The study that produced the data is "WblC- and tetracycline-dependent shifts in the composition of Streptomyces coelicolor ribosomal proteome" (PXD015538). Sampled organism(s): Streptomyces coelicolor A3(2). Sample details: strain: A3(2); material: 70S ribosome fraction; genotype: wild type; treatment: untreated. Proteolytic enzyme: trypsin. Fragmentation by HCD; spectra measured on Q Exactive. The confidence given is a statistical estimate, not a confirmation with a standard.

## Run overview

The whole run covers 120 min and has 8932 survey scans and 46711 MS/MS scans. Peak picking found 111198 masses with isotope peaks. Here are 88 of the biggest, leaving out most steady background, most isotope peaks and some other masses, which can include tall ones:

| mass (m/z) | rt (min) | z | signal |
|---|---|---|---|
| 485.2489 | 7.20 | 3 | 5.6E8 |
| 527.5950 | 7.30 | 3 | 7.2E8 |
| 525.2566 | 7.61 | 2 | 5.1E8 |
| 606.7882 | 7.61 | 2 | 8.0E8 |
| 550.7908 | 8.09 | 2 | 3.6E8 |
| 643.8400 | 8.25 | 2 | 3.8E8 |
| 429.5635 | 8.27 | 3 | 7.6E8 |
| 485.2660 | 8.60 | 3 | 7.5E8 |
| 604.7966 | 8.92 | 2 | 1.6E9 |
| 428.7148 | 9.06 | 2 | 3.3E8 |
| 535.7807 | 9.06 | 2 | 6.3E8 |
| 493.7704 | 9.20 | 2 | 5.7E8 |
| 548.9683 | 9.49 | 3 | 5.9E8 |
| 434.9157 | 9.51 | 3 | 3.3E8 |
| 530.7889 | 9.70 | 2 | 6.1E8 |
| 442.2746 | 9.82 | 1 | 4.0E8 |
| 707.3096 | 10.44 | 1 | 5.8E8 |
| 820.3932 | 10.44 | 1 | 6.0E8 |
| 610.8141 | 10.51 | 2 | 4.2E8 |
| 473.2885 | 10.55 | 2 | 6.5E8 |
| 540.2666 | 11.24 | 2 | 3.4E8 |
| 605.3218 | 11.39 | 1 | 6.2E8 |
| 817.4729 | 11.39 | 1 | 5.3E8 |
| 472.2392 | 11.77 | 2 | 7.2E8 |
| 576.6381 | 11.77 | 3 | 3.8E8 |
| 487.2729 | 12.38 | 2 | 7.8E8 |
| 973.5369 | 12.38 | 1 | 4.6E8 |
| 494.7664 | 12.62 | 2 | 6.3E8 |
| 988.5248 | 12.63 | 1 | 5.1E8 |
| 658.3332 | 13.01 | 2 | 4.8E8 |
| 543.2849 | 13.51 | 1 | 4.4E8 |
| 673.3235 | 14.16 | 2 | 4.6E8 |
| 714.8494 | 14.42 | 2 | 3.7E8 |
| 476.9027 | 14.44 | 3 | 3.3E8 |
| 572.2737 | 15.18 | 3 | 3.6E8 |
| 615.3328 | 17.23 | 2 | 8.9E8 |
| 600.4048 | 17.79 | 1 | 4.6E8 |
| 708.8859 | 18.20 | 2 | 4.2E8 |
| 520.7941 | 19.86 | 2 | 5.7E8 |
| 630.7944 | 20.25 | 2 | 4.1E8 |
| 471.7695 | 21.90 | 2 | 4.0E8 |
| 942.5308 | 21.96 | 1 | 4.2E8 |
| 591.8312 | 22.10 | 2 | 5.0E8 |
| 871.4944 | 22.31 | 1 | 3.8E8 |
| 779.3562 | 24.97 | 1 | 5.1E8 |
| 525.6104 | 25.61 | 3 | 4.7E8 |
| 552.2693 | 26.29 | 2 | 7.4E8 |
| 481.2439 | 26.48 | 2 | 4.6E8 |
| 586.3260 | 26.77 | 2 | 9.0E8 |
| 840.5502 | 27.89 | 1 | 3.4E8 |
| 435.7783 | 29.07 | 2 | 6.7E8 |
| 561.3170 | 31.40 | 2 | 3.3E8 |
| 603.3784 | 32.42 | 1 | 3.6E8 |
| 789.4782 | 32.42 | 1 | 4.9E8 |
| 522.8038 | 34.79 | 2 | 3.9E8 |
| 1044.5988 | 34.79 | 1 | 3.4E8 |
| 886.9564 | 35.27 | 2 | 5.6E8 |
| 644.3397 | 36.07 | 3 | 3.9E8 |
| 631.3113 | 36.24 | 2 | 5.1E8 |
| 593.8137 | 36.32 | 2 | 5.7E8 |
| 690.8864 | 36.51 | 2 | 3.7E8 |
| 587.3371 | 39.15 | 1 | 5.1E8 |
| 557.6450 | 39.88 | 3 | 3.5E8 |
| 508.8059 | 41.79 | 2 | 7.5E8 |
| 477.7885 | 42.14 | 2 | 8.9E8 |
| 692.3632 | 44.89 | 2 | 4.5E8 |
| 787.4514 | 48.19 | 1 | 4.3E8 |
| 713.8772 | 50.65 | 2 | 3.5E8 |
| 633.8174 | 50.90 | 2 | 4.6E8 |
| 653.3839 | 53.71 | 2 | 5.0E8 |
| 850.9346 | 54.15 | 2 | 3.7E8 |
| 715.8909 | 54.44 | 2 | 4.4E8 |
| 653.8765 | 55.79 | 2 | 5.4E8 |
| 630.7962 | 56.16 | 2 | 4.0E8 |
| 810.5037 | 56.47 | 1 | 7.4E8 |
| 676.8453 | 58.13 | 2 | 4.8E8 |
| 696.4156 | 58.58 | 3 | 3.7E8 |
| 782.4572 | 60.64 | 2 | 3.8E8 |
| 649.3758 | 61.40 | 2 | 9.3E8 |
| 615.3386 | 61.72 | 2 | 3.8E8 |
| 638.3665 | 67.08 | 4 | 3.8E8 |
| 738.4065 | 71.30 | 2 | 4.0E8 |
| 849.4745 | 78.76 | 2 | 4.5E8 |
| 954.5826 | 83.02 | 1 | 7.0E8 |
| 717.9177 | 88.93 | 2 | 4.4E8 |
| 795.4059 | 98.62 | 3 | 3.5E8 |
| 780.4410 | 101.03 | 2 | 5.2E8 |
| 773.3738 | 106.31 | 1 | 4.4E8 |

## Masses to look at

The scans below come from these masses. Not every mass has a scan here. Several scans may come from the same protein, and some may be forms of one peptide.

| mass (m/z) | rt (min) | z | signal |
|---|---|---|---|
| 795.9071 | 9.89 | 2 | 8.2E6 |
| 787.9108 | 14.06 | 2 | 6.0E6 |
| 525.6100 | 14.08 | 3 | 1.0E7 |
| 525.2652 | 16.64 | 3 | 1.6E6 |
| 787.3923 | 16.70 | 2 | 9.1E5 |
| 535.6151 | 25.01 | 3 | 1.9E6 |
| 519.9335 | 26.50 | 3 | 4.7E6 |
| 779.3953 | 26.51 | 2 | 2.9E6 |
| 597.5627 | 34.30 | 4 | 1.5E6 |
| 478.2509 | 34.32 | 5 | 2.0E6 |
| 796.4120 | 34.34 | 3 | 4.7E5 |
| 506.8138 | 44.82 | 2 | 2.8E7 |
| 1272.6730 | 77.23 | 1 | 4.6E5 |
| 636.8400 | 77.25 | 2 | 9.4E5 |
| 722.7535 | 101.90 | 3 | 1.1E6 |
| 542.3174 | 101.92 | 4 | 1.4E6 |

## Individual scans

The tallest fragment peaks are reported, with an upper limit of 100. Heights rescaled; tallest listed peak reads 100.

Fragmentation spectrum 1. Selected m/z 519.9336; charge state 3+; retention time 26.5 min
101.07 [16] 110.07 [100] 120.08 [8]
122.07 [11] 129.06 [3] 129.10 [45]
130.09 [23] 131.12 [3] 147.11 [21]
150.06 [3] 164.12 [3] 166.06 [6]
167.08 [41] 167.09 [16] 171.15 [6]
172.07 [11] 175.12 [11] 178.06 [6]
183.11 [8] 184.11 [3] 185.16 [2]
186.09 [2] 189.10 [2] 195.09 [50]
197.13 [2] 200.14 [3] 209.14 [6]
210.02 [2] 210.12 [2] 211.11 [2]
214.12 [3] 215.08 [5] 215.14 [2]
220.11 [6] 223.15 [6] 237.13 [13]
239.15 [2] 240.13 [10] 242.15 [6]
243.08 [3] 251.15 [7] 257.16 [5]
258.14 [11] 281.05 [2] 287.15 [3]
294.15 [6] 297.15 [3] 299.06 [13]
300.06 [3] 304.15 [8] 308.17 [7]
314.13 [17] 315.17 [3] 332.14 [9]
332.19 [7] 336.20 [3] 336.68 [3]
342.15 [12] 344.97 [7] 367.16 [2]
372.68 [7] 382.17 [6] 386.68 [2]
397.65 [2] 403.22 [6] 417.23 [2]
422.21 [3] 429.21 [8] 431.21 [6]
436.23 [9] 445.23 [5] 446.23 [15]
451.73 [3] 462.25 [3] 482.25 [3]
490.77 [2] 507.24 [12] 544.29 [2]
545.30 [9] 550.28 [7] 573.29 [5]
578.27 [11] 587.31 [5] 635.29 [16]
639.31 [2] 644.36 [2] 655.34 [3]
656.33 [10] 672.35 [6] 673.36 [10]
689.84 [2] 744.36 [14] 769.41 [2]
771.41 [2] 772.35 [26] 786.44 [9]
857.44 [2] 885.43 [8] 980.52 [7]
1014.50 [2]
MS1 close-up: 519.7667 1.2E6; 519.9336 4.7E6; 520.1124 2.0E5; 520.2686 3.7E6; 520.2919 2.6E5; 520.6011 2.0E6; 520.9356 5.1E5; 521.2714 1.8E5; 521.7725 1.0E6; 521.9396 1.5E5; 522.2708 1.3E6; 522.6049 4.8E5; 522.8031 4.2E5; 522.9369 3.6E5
Assigned peaks: y1 at 147.11, y3 at 332.19, y4 at 446.23, y5 at 545.30, y6 at 673.36, y7 at 786.44, y8++ at 462.25, y9 at 980.52, y9++ at 490.77, b2 at 243.08, b3 at 342.15, b5 at 578.27, b6 at 635.29, b7 at 772.35, b7++ at 386.68, b8 at 885.43, b9++ at 507.24, y1-H2O at 129.10, y1-NH3 at 130.09, y2-H2O at 257.16, y2-NH3 at 258.14, y3-NH3 at 315.17, y4-NH3 at 429.21, y6-NH3 at 656.33, y7-NH3 at 769.41, y9-NH3++ at 482.25, a2 at 215.08, a5 at 550.28, a7 at 744.36, a8 at 857.44, internal VHG at 294.15, internal GHI at 308.17, internal HGH at 332.14, internal VVH at 336.20, internal VHGH at 431.21, internal GHIQ at 436.23, internal HGHI at 445.23, Imm-Q at 101.07, Imm-H at 110.07
Best candidate: [-17.0265]-QMVVHGHIQVNGQK
Match confidence: confident, 99%
Competing matches: -
Source protein: Small ribosomal subunit protein uS4 (rpsD, Q9KXP5)

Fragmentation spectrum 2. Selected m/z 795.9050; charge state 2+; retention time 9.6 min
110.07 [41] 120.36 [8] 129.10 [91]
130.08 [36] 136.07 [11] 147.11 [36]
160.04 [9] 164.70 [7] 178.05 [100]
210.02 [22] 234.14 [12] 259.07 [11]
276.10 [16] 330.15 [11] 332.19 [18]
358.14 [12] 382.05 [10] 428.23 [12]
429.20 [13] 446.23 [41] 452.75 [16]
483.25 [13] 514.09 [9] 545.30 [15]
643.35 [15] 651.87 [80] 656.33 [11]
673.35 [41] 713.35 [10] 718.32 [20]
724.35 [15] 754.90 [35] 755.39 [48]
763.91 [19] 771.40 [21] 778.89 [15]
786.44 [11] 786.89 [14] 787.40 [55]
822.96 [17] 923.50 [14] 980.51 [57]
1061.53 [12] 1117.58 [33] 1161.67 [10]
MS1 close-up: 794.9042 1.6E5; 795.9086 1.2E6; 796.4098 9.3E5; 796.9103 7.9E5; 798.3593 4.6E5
Against scan 1, the neutral mass is about 33.02 Da heavier. Recurring here: that scan's y1, y3, y4, y5, y6, y7 and y9. Shifted by that mass: scan 1's b2 to 276.10.
Assigned peaks: y1 at 147.11, y3 at 332.19, y4 at 446.23, y5 at 545.30, y6 at 673.35, y7 at 786.44, y8 at 923.50, y9 at 980.51, y10 at 1117.58, b2 at 276.10, y1-H2O at 129.10, y1-NH3 at 130.08, y4-NH3 at 429.20, y6-NH3 at 656.33, b2-NH3 at 259.07, b3-NH3 at 358.14, parent-CH4SO++ at 763.91, parent-H2O++ at 786.89, parent-NH3++ at 787.40, Imm-H at 110.07
Best candidate: QM[+15.9949]VVHGHIQVNGQK
Match confidence: confident, 99%
Competing matches: -
Source protein: Small ribosomal subunit protein uS4 (rpsD, Q9KXP5)

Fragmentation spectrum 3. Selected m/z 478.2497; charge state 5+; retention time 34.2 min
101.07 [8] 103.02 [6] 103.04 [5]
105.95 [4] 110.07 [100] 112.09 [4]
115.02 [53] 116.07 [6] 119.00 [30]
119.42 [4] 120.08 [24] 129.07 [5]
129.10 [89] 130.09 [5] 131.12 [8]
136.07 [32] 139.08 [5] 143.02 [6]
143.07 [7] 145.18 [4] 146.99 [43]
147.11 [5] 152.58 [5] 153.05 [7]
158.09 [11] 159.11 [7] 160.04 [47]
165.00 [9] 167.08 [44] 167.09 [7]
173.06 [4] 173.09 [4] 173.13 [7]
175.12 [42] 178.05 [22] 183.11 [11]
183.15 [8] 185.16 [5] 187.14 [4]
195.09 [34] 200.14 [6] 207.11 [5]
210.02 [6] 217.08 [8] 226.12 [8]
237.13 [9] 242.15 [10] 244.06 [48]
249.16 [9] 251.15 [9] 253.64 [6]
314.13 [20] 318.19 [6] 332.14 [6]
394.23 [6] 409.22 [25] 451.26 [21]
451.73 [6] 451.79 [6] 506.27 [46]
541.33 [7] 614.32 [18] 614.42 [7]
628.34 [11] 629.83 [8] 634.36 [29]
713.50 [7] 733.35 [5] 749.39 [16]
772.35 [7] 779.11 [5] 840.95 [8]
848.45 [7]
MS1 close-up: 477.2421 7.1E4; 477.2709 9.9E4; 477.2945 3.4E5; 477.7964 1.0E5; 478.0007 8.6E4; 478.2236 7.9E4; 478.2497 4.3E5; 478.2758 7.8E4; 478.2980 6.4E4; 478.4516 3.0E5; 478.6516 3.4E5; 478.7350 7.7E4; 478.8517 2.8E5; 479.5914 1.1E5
Assigned peaks: y1 at 175.12, y3 at 409.22, y4 at 506.27, y4++ at 253.64, y5 at 634.36, y6 at 749.39, y7 at 848.45, b7 at 772.35, y1-NH3 at 158.09, y11-NH3++ at 629.83, internal HGH at 332.14, Imm-Q at 101.07, Imm-H at 110.07, Imm-R-NH3 at 112.09, Imm-F at 120.08
Best candidate: [-17.0265]-QMVVHGHIQVNGQKVDKPSFR
Match confidence: fairly confident, 90%
Competing matches: -
Source protein: Small ribosomal subunit protein uS4 (rpsD, Q9KXP5)

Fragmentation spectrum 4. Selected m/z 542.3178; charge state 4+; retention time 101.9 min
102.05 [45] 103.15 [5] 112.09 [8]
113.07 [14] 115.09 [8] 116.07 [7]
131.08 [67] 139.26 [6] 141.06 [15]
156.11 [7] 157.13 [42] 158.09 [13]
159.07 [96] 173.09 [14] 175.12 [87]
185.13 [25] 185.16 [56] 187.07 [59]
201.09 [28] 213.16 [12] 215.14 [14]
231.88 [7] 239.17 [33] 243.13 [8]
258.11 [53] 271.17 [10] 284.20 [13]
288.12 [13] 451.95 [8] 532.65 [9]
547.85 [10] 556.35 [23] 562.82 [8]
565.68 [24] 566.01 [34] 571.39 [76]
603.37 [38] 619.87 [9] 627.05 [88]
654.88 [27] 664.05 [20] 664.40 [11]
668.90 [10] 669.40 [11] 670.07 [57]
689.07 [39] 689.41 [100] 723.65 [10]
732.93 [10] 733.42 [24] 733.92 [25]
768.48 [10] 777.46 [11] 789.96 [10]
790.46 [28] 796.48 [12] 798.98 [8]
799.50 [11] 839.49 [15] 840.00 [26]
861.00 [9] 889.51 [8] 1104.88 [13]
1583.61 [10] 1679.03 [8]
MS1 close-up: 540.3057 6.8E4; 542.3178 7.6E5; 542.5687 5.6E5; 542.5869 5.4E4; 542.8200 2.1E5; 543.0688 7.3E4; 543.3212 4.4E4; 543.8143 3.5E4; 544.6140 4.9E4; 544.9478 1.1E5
Assigned peaks: y1 at 175.12, y5 at 571.39, y7 at 799.50, y9++ at 556.35, y11+++ at 451.95, y13+++ at 532.65, y14+++ at 565.68, y15+++ at 603.37, y16+++ at 627.05, y17+++ at 670.07, y18+++ at 689.07, b2 at 159.07, b3 at 288.12, y1-NH3 at 158.09, y2-NH3 at 271.17, y6-NH3 at 669.40, y9-NH3++ at 547.85, y11-NH3++ at 668.90, y12-H2O++ at 732.93, y12-NH3++ at 733.42, y13-NH3++ at 789.96, y14-NH3++ at 839.49, b2-H2O at 141.06, a2 at 131.08, internal AL-CO at 157.13, internal EA-CO at 173.09, internal AL at 185.13, internal LV-CO at 185.16, internal GE at 187.07, internal EA at 201.09, internal LV at 213.16, internal IE-CO at 215.14, internal IE at 243.13, internal GEA at 258.11, internal ALV at 284.20, Imm-E at 102.05, Imm-R-NH3 at 112.09, y14+++ M+1 at 566.01, y12-NH3++ M+1 at 733.92, y14-NH3++ M+1 at 840.00
Best candidate: TGEALVIELERRLDALVLR
Match confidence: confident, 99%
Competing matches: -
Source protein: Small ribosomal subunit protein uS4 (rpsD, Q9KXP5)

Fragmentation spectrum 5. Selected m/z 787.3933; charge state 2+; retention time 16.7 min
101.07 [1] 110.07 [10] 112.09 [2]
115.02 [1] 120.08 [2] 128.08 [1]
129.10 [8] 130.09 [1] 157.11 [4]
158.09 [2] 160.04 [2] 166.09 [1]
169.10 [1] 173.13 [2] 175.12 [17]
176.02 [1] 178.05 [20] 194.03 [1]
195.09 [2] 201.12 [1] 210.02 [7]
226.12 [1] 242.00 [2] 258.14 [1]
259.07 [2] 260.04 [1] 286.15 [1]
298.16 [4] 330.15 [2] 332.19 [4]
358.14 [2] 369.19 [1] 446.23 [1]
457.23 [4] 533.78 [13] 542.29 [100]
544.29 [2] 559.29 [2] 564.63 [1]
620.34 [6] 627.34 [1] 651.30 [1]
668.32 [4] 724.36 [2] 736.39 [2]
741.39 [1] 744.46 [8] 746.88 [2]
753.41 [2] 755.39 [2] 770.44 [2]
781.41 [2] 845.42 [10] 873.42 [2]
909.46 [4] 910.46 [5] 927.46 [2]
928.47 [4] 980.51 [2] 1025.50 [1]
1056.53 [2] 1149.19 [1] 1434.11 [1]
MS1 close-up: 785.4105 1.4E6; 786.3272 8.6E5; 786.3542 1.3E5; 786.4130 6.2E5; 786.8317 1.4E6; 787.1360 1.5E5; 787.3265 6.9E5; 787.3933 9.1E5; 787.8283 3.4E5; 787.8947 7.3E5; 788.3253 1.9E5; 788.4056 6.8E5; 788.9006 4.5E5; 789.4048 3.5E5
Relative to scan 1, this peptide measures about 15.99 Da heavier. The peaks in common include scan 1's y3, y4 and y9. Shifted by that mass: scan 1's b2 to 259.07, b3 to 358.14, b6 to 651.30.
Assigned peaks: y3 at 332.19, y4 at 446.23, y9 at 980.51, y10++ at 559.29, b2 at 259.07, b3 at 358.14, b6 at 651.30, y1-H2O at 129.10, y1-NH3 at 130.09, y2-NH3 at 258.14, a3 at 330.15, parent-CH4SO++ at 755.39, Imm-Q at 101.07, Imm-H at 110.07
Best candidate: [-17.0265]-QM[+15.9949]VVHGHIQVNGQK
Match confidence: fairly confident, 90%
Competing matches: -
Source protein: Small ribosomal subunit protein uS4 (rpsD, Q9KXP5)

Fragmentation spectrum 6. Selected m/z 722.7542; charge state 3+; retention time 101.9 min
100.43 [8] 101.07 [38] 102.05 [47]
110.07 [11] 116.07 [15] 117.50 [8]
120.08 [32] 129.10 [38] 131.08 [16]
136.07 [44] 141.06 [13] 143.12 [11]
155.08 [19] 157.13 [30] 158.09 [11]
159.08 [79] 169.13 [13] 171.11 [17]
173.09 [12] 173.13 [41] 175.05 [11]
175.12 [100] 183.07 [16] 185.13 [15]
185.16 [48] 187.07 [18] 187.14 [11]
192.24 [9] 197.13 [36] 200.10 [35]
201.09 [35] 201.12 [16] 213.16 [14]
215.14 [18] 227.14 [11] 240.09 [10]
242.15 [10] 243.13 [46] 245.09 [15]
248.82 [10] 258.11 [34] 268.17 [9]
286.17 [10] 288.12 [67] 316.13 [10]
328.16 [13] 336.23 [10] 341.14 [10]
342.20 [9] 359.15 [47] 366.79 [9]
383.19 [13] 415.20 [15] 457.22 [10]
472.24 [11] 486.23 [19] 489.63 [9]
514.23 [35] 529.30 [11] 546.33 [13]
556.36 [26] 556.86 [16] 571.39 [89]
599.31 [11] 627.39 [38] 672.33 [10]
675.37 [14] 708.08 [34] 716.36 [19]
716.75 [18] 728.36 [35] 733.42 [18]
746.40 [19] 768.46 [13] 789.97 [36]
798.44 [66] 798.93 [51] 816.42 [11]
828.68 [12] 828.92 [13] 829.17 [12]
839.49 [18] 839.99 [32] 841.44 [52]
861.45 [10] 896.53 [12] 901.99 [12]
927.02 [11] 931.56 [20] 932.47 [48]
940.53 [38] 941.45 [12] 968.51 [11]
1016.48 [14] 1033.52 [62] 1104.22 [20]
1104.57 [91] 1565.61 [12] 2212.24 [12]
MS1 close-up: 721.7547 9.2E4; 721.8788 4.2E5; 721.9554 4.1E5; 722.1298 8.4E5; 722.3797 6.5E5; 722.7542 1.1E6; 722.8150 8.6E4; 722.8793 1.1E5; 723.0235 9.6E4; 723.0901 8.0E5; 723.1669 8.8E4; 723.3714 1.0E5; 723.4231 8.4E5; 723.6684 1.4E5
The same neutral mass as scan 4, at another charge and at about the same time. The peaks in common include scan 4's b2, b3, y1 and y5.
Assigned peaks: y1 at 175.12, y5 at 571.39, b2 at 159.08, b3 at 288.12, b4 at 359.15, b5 at 472.24, y1-NH3 at 158.09, y12-NH3++ at 733.42, y13-NH3++ at 789.97, y16-NH3++ at 931.56, b2-H2O at 141.06, b4-H2O at 341.14, b12-H2O++ at 675.37, a2 at 131.08, parent-H2O+++ at 716.75, internal GEA-H2O at 240.09, internal GEA at 258.11, Imm-E at 102.05
Best candidate: TGEALVIELERRLDALVLR
Match confidence: fairly confident, 90%
Competing matches: -
Source protein: Small ribosomal subunit protein uS4 (rpsD, Q9KXP5)

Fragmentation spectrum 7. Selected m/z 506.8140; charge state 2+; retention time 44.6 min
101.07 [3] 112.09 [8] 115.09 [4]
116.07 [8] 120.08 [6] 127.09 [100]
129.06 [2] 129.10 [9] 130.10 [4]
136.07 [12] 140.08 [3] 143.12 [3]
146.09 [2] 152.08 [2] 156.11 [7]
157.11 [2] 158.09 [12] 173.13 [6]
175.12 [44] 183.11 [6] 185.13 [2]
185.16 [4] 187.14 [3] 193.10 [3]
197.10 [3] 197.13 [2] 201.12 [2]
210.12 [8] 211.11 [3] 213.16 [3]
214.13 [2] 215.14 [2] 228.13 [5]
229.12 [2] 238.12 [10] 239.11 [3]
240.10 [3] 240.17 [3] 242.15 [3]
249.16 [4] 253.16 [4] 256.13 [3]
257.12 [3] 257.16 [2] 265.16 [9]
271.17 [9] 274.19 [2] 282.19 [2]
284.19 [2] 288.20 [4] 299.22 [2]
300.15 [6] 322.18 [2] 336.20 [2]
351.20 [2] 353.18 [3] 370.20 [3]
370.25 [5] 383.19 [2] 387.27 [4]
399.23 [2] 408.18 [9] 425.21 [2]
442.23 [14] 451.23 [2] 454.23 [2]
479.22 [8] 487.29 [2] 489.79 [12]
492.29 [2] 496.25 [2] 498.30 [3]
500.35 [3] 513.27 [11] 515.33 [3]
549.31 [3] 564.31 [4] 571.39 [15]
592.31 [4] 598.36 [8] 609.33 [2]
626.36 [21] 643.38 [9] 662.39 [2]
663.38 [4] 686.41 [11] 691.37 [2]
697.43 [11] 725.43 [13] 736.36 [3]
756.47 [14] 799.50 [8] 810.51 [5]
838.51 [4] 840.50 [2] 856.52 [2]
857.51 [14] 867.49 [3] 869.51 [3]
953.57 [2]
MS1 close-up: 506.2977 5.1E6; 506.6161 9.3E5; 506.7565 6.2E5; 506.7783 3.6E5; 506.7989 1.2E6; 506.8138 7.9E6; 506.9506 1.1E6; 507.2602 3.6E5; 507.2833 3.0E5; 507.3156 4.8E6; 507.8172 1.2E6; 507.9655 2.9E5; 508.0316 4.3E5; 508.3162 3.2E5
Compared with scan 4, the neutral mass is about 1153.63 Da lighter. Recurring here: that scan's y1, y5 and y7.
Assigned peaks: y1 at 175.12, y2 at 288.20, y3 at 387.27, y4 at 500.35, y5 at 571.39, y6 at 686.41, y7 at 799.50, b1 at 214.13, b3 at 442.23, b4 at 513.27, b5 at 626.36, b6 at 725.43, b7 at 838.51, y1-H2O at 157.11, y1-NH3 at 158.09, y2-NH3 at 271.17, b3-NH3 at 425.21, b4-NH3 at 496.25, b5-NH3 at 609.33, a2 at 299.22, a5 at 598.36, a6 at 697.43, a7 at 810.51, parent-NH3++ at 498.30, internal ALV at 284.19, internal LDA at 300.15, Imm-R-NH3 at 112.09
Best candidate: [+57.0215]-RLDALVLR
Match confidence: fairly confident, 85%
Competing matches: something unlisted - doubtful, 15%
Source protein: Small ribosomal subunit protein uS4 (rpsD, Q9KXP5)

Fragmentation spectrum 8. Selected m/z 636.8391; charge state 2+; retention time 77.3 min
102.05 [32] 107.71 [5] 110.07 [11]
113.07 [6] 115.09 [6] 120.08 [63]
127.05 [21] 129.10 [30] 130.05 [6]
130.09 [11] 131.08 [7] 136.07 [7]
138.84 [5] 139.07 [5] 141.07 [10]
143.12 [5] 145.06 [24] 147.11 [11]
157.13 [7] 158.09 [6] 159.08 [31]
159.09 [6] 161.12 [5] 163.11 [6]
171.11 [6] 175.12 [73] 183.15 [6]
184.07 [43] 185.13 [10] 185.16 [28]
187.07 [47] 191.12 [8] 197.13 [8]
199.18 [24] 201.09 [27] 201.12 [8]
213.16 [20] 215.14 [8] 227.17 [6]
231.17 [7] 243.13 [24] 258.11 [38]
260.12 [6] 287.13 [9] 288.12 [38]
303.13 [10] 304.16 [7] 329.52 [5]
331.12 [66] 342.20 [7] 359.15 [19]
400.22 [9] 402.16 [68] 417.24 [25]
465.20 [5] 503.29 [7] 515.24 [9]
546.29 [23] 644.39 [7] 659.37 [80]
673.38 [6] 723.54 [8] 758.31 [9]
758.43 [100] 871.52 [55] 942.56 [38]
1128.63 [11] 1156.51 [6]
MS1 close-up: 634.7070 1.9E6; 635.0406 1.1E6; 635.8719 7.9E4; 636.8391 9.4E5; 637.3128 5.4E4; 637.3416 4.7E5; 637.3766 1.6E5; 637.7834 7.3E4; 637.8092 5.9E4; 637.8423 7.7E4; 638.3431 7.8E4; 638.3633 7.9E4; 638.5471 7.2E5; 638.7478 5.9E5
Assigned peaks: y1 at 175.12, y2 at 304.16, y3 at 417.24, y4 at 546.29, y5 at 659.37, y6 at 758.43, y7 at 871.52, y8 at 942.56, y10 at 1128.63, b1 at 145.06, b3 at 331.12, b4 at 402.16, b5 at 515.24, y1-NH3 at 158.09, y2-NH3 at 287.13, y3-NH3 at 400.22, b2-H2O at 184.07, a3 at 303.13, internal AL-CO at 157.13, internal GE-CO at 159.08, internal AL at 185.13, internal LV-CO at 185.16, internal GE at 187.07, internal EA at 201.09, internal LV at 213.16, internal IE-CO at 215.14, internal IE at 243.13, internal GEA at 258.11, internal VIE at 342.20, Imm-E at 102.05
Best candidate: [+43.0058]-TGEALVIELER
Match confidence: fairly confident, 90%
Competing matches: -
Source protein: Small ribosomal subunit protein uS4 (rpsD, Q9KXP5)

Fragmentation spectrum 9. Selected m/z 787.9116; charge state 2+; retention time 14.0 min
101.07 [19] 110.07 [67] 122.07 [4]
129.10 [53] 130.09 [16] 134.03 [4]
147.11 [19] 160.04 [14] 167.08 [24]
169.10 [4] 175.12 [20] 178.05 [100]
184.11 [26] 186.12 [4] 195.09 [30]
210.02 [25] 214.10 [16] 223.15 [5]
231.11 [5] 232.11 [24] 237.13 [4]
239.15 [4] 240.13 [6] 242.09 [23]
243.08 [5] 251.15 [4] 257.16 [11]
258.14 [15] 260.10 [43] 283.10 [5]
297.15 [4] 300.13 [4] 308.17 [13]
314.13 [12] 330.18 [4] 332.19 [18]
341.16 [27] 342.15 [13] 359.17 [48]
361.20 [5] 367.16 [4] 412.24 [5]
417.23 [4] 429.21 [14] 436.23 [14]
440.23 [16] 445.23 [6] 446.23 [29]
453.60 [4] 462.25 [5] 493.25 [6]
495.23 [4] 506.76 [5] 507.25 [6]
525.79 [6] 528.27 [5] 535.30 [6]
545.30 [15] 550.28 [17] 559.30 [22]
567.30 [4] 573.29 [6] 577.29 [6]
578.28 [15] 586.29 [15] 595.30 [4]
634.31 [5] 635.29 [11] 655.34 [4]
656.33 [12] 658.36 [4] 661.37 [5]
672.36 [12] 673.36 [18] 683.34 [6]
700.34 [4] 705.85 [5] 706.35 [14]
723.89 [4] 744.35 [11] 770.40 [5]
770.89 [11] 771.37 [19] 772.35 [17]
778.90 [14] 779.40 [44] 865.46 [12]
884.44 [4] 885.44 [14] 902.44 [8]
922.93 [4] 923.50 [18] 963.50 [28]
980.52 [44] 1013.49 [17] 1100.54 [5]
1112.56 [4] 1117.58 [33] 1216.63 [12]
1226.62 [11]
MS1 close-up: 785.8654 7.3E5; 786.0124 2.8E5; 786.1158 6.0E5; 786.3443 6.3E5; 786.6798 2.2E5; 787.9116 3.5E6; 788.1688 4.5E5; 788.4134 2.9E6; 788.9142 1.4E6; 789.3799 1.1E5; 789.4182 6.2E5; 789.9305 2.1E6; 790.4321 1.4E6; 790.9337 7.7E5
Compared with scan 2, this peptide measures about 15.99 Da lighter. The peaks in common include scan 2's y1, y3, y4, y5, y6, y8, y9 and y10. Shifted by that mass: scan 2's b2 to 260.10.
Assigned peaks: y1 at 147.11, y3 at 332.19, y4 at 446.23, y5 at 545.30, y6 at 673.36, y8 at 923.50, y8++ at 462.25, y9 at 980.52, y10 at 1117.58, y10++ at 559.30, y11 at 1216.63, y12++ at 658.36, y13++ at 723.89, b2 at 260.10, b3 at 359.17, b5 at 595.30, y1-H2O at 129.10, y1-NH3 at 130.09, y2-H2O at 257.16, y2-NH3 at 258.14, y4-NH3 at 429.21, y5-NH3 at 528.27, y6-NH3 at 656.33, y9-NH3 at 963.50, y10-NH3 at 1100.54, b2-H2O at 242.09, b2-NH3 at 243.08, b3-H2O at 341.16, b3-NH3 at 342.15, b4-H2O at 440.23, b5-H2O at 577.29, b5-NH3 at 578.28, b6-H2O at 634.31, b6-NH3 at 635.29, b7-H2O at 771.37, b7-NH3 at 772.35, b8-H2O at 884.44, b8-NH3 at 885.44, b9-NH3 at 1013.49, b9-H2O++ at 506.76, b9-NH3++ at 507.25, b10-NH3 at 1112.56, b11-NH3 at 1226.62, b13-H2O++ at 705.85, a1 at 101.07, a2 at 232.11, a5 at 567.30, parent-H2O++ at 778.90, parent-NH3++ at 779.40, internal HG at 195.09, internal HI-CO at 223.15, internal VH at 237.13, internal HI at 251.15, internal NGQ at 300.13, internal GHI at 308.17, internal MVV at 330.18, internal HGHI at 445.23, Imm-H at 110.07
Best candidate: QMVVHGHIQVNGQK
Match confidence: confident, 99%
Competing matches: -
Source protein: Small ribosomal subunit protein uS4 (rpsD, Q9KXP5)

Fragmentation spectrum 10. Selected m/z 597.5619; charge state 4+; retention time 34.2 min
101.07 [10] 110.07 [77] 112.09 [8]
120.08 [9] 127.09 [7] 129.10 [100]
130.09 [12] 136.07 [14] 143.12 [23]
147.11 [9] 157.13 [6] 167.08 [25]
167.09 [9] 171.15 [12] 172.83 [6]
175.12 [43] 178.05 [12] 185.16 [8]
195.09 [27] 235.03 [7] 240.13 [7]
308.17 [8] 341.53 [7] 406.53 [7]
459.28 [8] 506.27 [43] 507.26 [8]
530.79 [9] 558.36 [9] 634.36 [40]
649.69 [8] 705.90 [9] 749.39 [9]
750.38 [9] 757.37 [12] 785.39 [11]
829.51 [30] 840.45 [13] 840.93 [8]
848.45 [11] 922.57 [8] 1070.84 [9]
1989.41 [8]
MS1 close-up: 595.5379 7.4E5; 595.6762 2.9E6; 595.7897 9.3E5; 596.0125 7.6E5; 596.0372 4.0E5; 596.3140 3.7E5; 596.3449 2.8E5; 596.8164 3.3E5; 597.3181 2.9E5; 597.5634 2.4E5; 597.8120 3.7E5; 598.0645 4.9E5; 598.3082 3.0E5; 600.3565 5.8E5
Same neutral mass as scan 3, at another charge and at about the same time. Shared peaks include scan 3's y1, y4, y5, y6 and y7.
Assigned peaks: y1 at 175.12, y4 at 506.27, y5 at 634.36, y6 at 749.39, y7 at 848.45, y17+++ at 649.69, b9++ at 507.26, internal GHI at 308.17, Imm-Q at 101.07, Imm-H at 110.07, Imm-R-NH3 at 112.09, Imm-F at 120.08
Best candidate: [-17.0265]-QMVVHGHIQVNGQKVDKPSFR
Match confidence: fairly confident, 90%
Competing matches: -
Source protein: Small ribosomal subunit protein uS4 (rpsD, Q9KXP5)

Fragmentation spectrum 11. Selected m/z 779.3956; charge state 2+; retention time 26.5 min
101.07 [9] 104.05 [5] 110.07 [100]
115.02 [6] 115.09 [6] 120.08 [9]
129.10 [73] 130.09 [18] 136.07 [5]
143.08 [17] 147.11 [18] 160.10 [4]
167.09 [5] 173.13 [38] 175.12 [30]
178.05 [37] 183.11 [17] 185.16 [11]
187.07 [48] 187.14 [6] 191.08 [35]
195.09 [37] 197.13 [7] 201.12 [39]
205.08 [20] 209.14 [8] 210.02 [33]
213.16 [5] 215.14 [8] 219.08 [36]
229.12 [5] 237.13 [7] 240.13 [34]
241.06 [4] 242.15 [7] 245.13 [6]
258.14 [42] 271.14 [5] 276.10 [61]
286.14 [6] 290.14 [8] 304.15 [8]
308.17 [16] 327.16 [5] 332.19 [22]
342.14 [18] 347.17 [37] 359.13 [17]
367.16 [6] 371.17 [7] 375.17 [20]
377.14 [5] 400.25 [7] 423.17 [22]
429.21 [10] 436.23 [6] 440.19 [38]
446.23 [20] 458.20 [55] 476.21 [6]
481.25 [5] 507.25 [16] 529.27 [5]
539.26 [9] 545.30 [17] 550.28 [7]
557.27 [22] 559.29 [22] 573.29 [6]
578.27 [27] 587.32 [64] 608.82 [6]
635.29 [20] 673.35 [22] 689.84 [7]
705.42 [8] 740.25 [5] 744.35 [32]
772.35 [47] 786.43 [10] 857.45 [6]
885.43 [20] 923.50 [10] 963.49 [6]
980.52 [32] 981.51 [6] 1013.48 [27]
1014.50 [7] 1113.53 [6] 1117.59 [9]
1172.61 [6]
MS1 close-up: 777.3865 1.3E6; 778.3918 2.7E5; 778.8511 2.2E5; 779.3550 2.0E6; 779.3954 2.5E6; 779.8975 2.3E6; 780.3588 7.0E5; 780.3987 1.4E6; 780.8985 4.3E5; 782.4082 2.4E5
The same neutral mass as scan 1, in a different charge state and at about the same time. The peaks in common include that scan's b9++, y1, y3, y4, y5, y6, y7 and y9.
Assigned peaks: y1 at 147.11, y3 at 332.19, y4 at 446.23, y5 at 545.30, y6 at 673.35, y7 at 786.43, y8 at 923.50, y9 at 980.52, y10 at 1117.59, y10++ at 559.29, y11++ at 608.82, b3 at 342.14, b5 at 578.27, b6 at 635.29, b7 at 772.35, b8 at 885.43, b9 at 1013.48, b9++ at 507.25, y1-H2O at 129.10, y1-NH3 at 130.09, y2-NH3 at 258.14, y4-NH3 at 429.21, y9-NH3 at 963.49, a5 at 550.28, a7 at 744.35, internal VNG at 271.14, internal GHIQ at 436.23, Imm-Q at 101.07, Imm-M at 104.05, Imm-H at 110.07
Best candidate: [-17.0265]-QMVVHGHIQVNGQK
Match confidence: confident, 99%
Competing matches: -
Source protein: Small ribosomal subunit protein uS4 (rpsD, Q9KXP5)

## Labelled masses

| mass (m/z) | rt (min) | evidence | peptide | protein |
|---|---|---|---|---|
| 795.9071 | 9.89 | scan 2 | QM[+15.9949]VVHGHIQVNGQK | rpsD |
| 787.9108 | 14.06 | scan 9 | QMVVHGHIQVNGQK | rpsD |
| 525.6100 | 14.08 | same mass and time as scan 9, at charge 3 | QMVVHGHIQVNGQK | rpsD |
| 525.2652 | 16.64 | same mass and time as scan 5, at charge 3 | [-17.0265]-QM[+15.9949]VVHGHIQVNGQK | rpsD |
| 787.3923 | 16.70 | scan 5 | [-17.0265]-QM[+15.9949]VVHGHIQVNGQK | rpsD |
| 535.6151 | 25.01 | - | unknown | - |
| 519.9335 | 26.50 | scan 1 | [-17.0265]-QMVVHGHIQVNGQK | rpsD |
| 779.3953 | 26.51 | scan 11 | [-17.0265]-QMVVHGHIQVNGQK | rpsD |
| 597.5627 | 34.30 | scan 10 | [-17.0265]-QMVVHGHIQVNGQKVDKPSFR | rpsD |
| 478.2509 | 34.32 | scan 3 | [-17.0265]-QMVVHGHIQVNGQKVDKPSFR | rpsD |
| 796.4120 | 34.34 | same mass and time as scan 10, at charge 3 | [-17.0265]-QMVVHGHIQVNGQKVDKPSFR | rpsD |
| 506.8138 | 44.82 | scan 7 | [+57.0215]-RLDALVLR | rpsD |
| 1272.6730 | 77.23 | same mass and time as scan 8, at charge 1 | [+43.0058]-TGEALVIELER | rpsD |
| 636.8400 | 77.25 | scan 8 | [+43.0058]-TGEALVIELER | rpsD |
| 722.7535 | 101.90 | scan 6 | TGEALVIELERRLDALVLR | rpsD |
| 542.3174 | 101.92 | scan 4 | TGEALVIELERRLDALVLR | rpsD |

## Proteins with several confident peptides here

- Scans 1, 2, 3, 4, 5, 6, 7, 8, 9, 10 and 11: 5 peptides of Small ribosomal subunit protein uS4 (rpsD, Q9KXP5). These scans cover residues 82-100 and 112-132 of its 204 residues.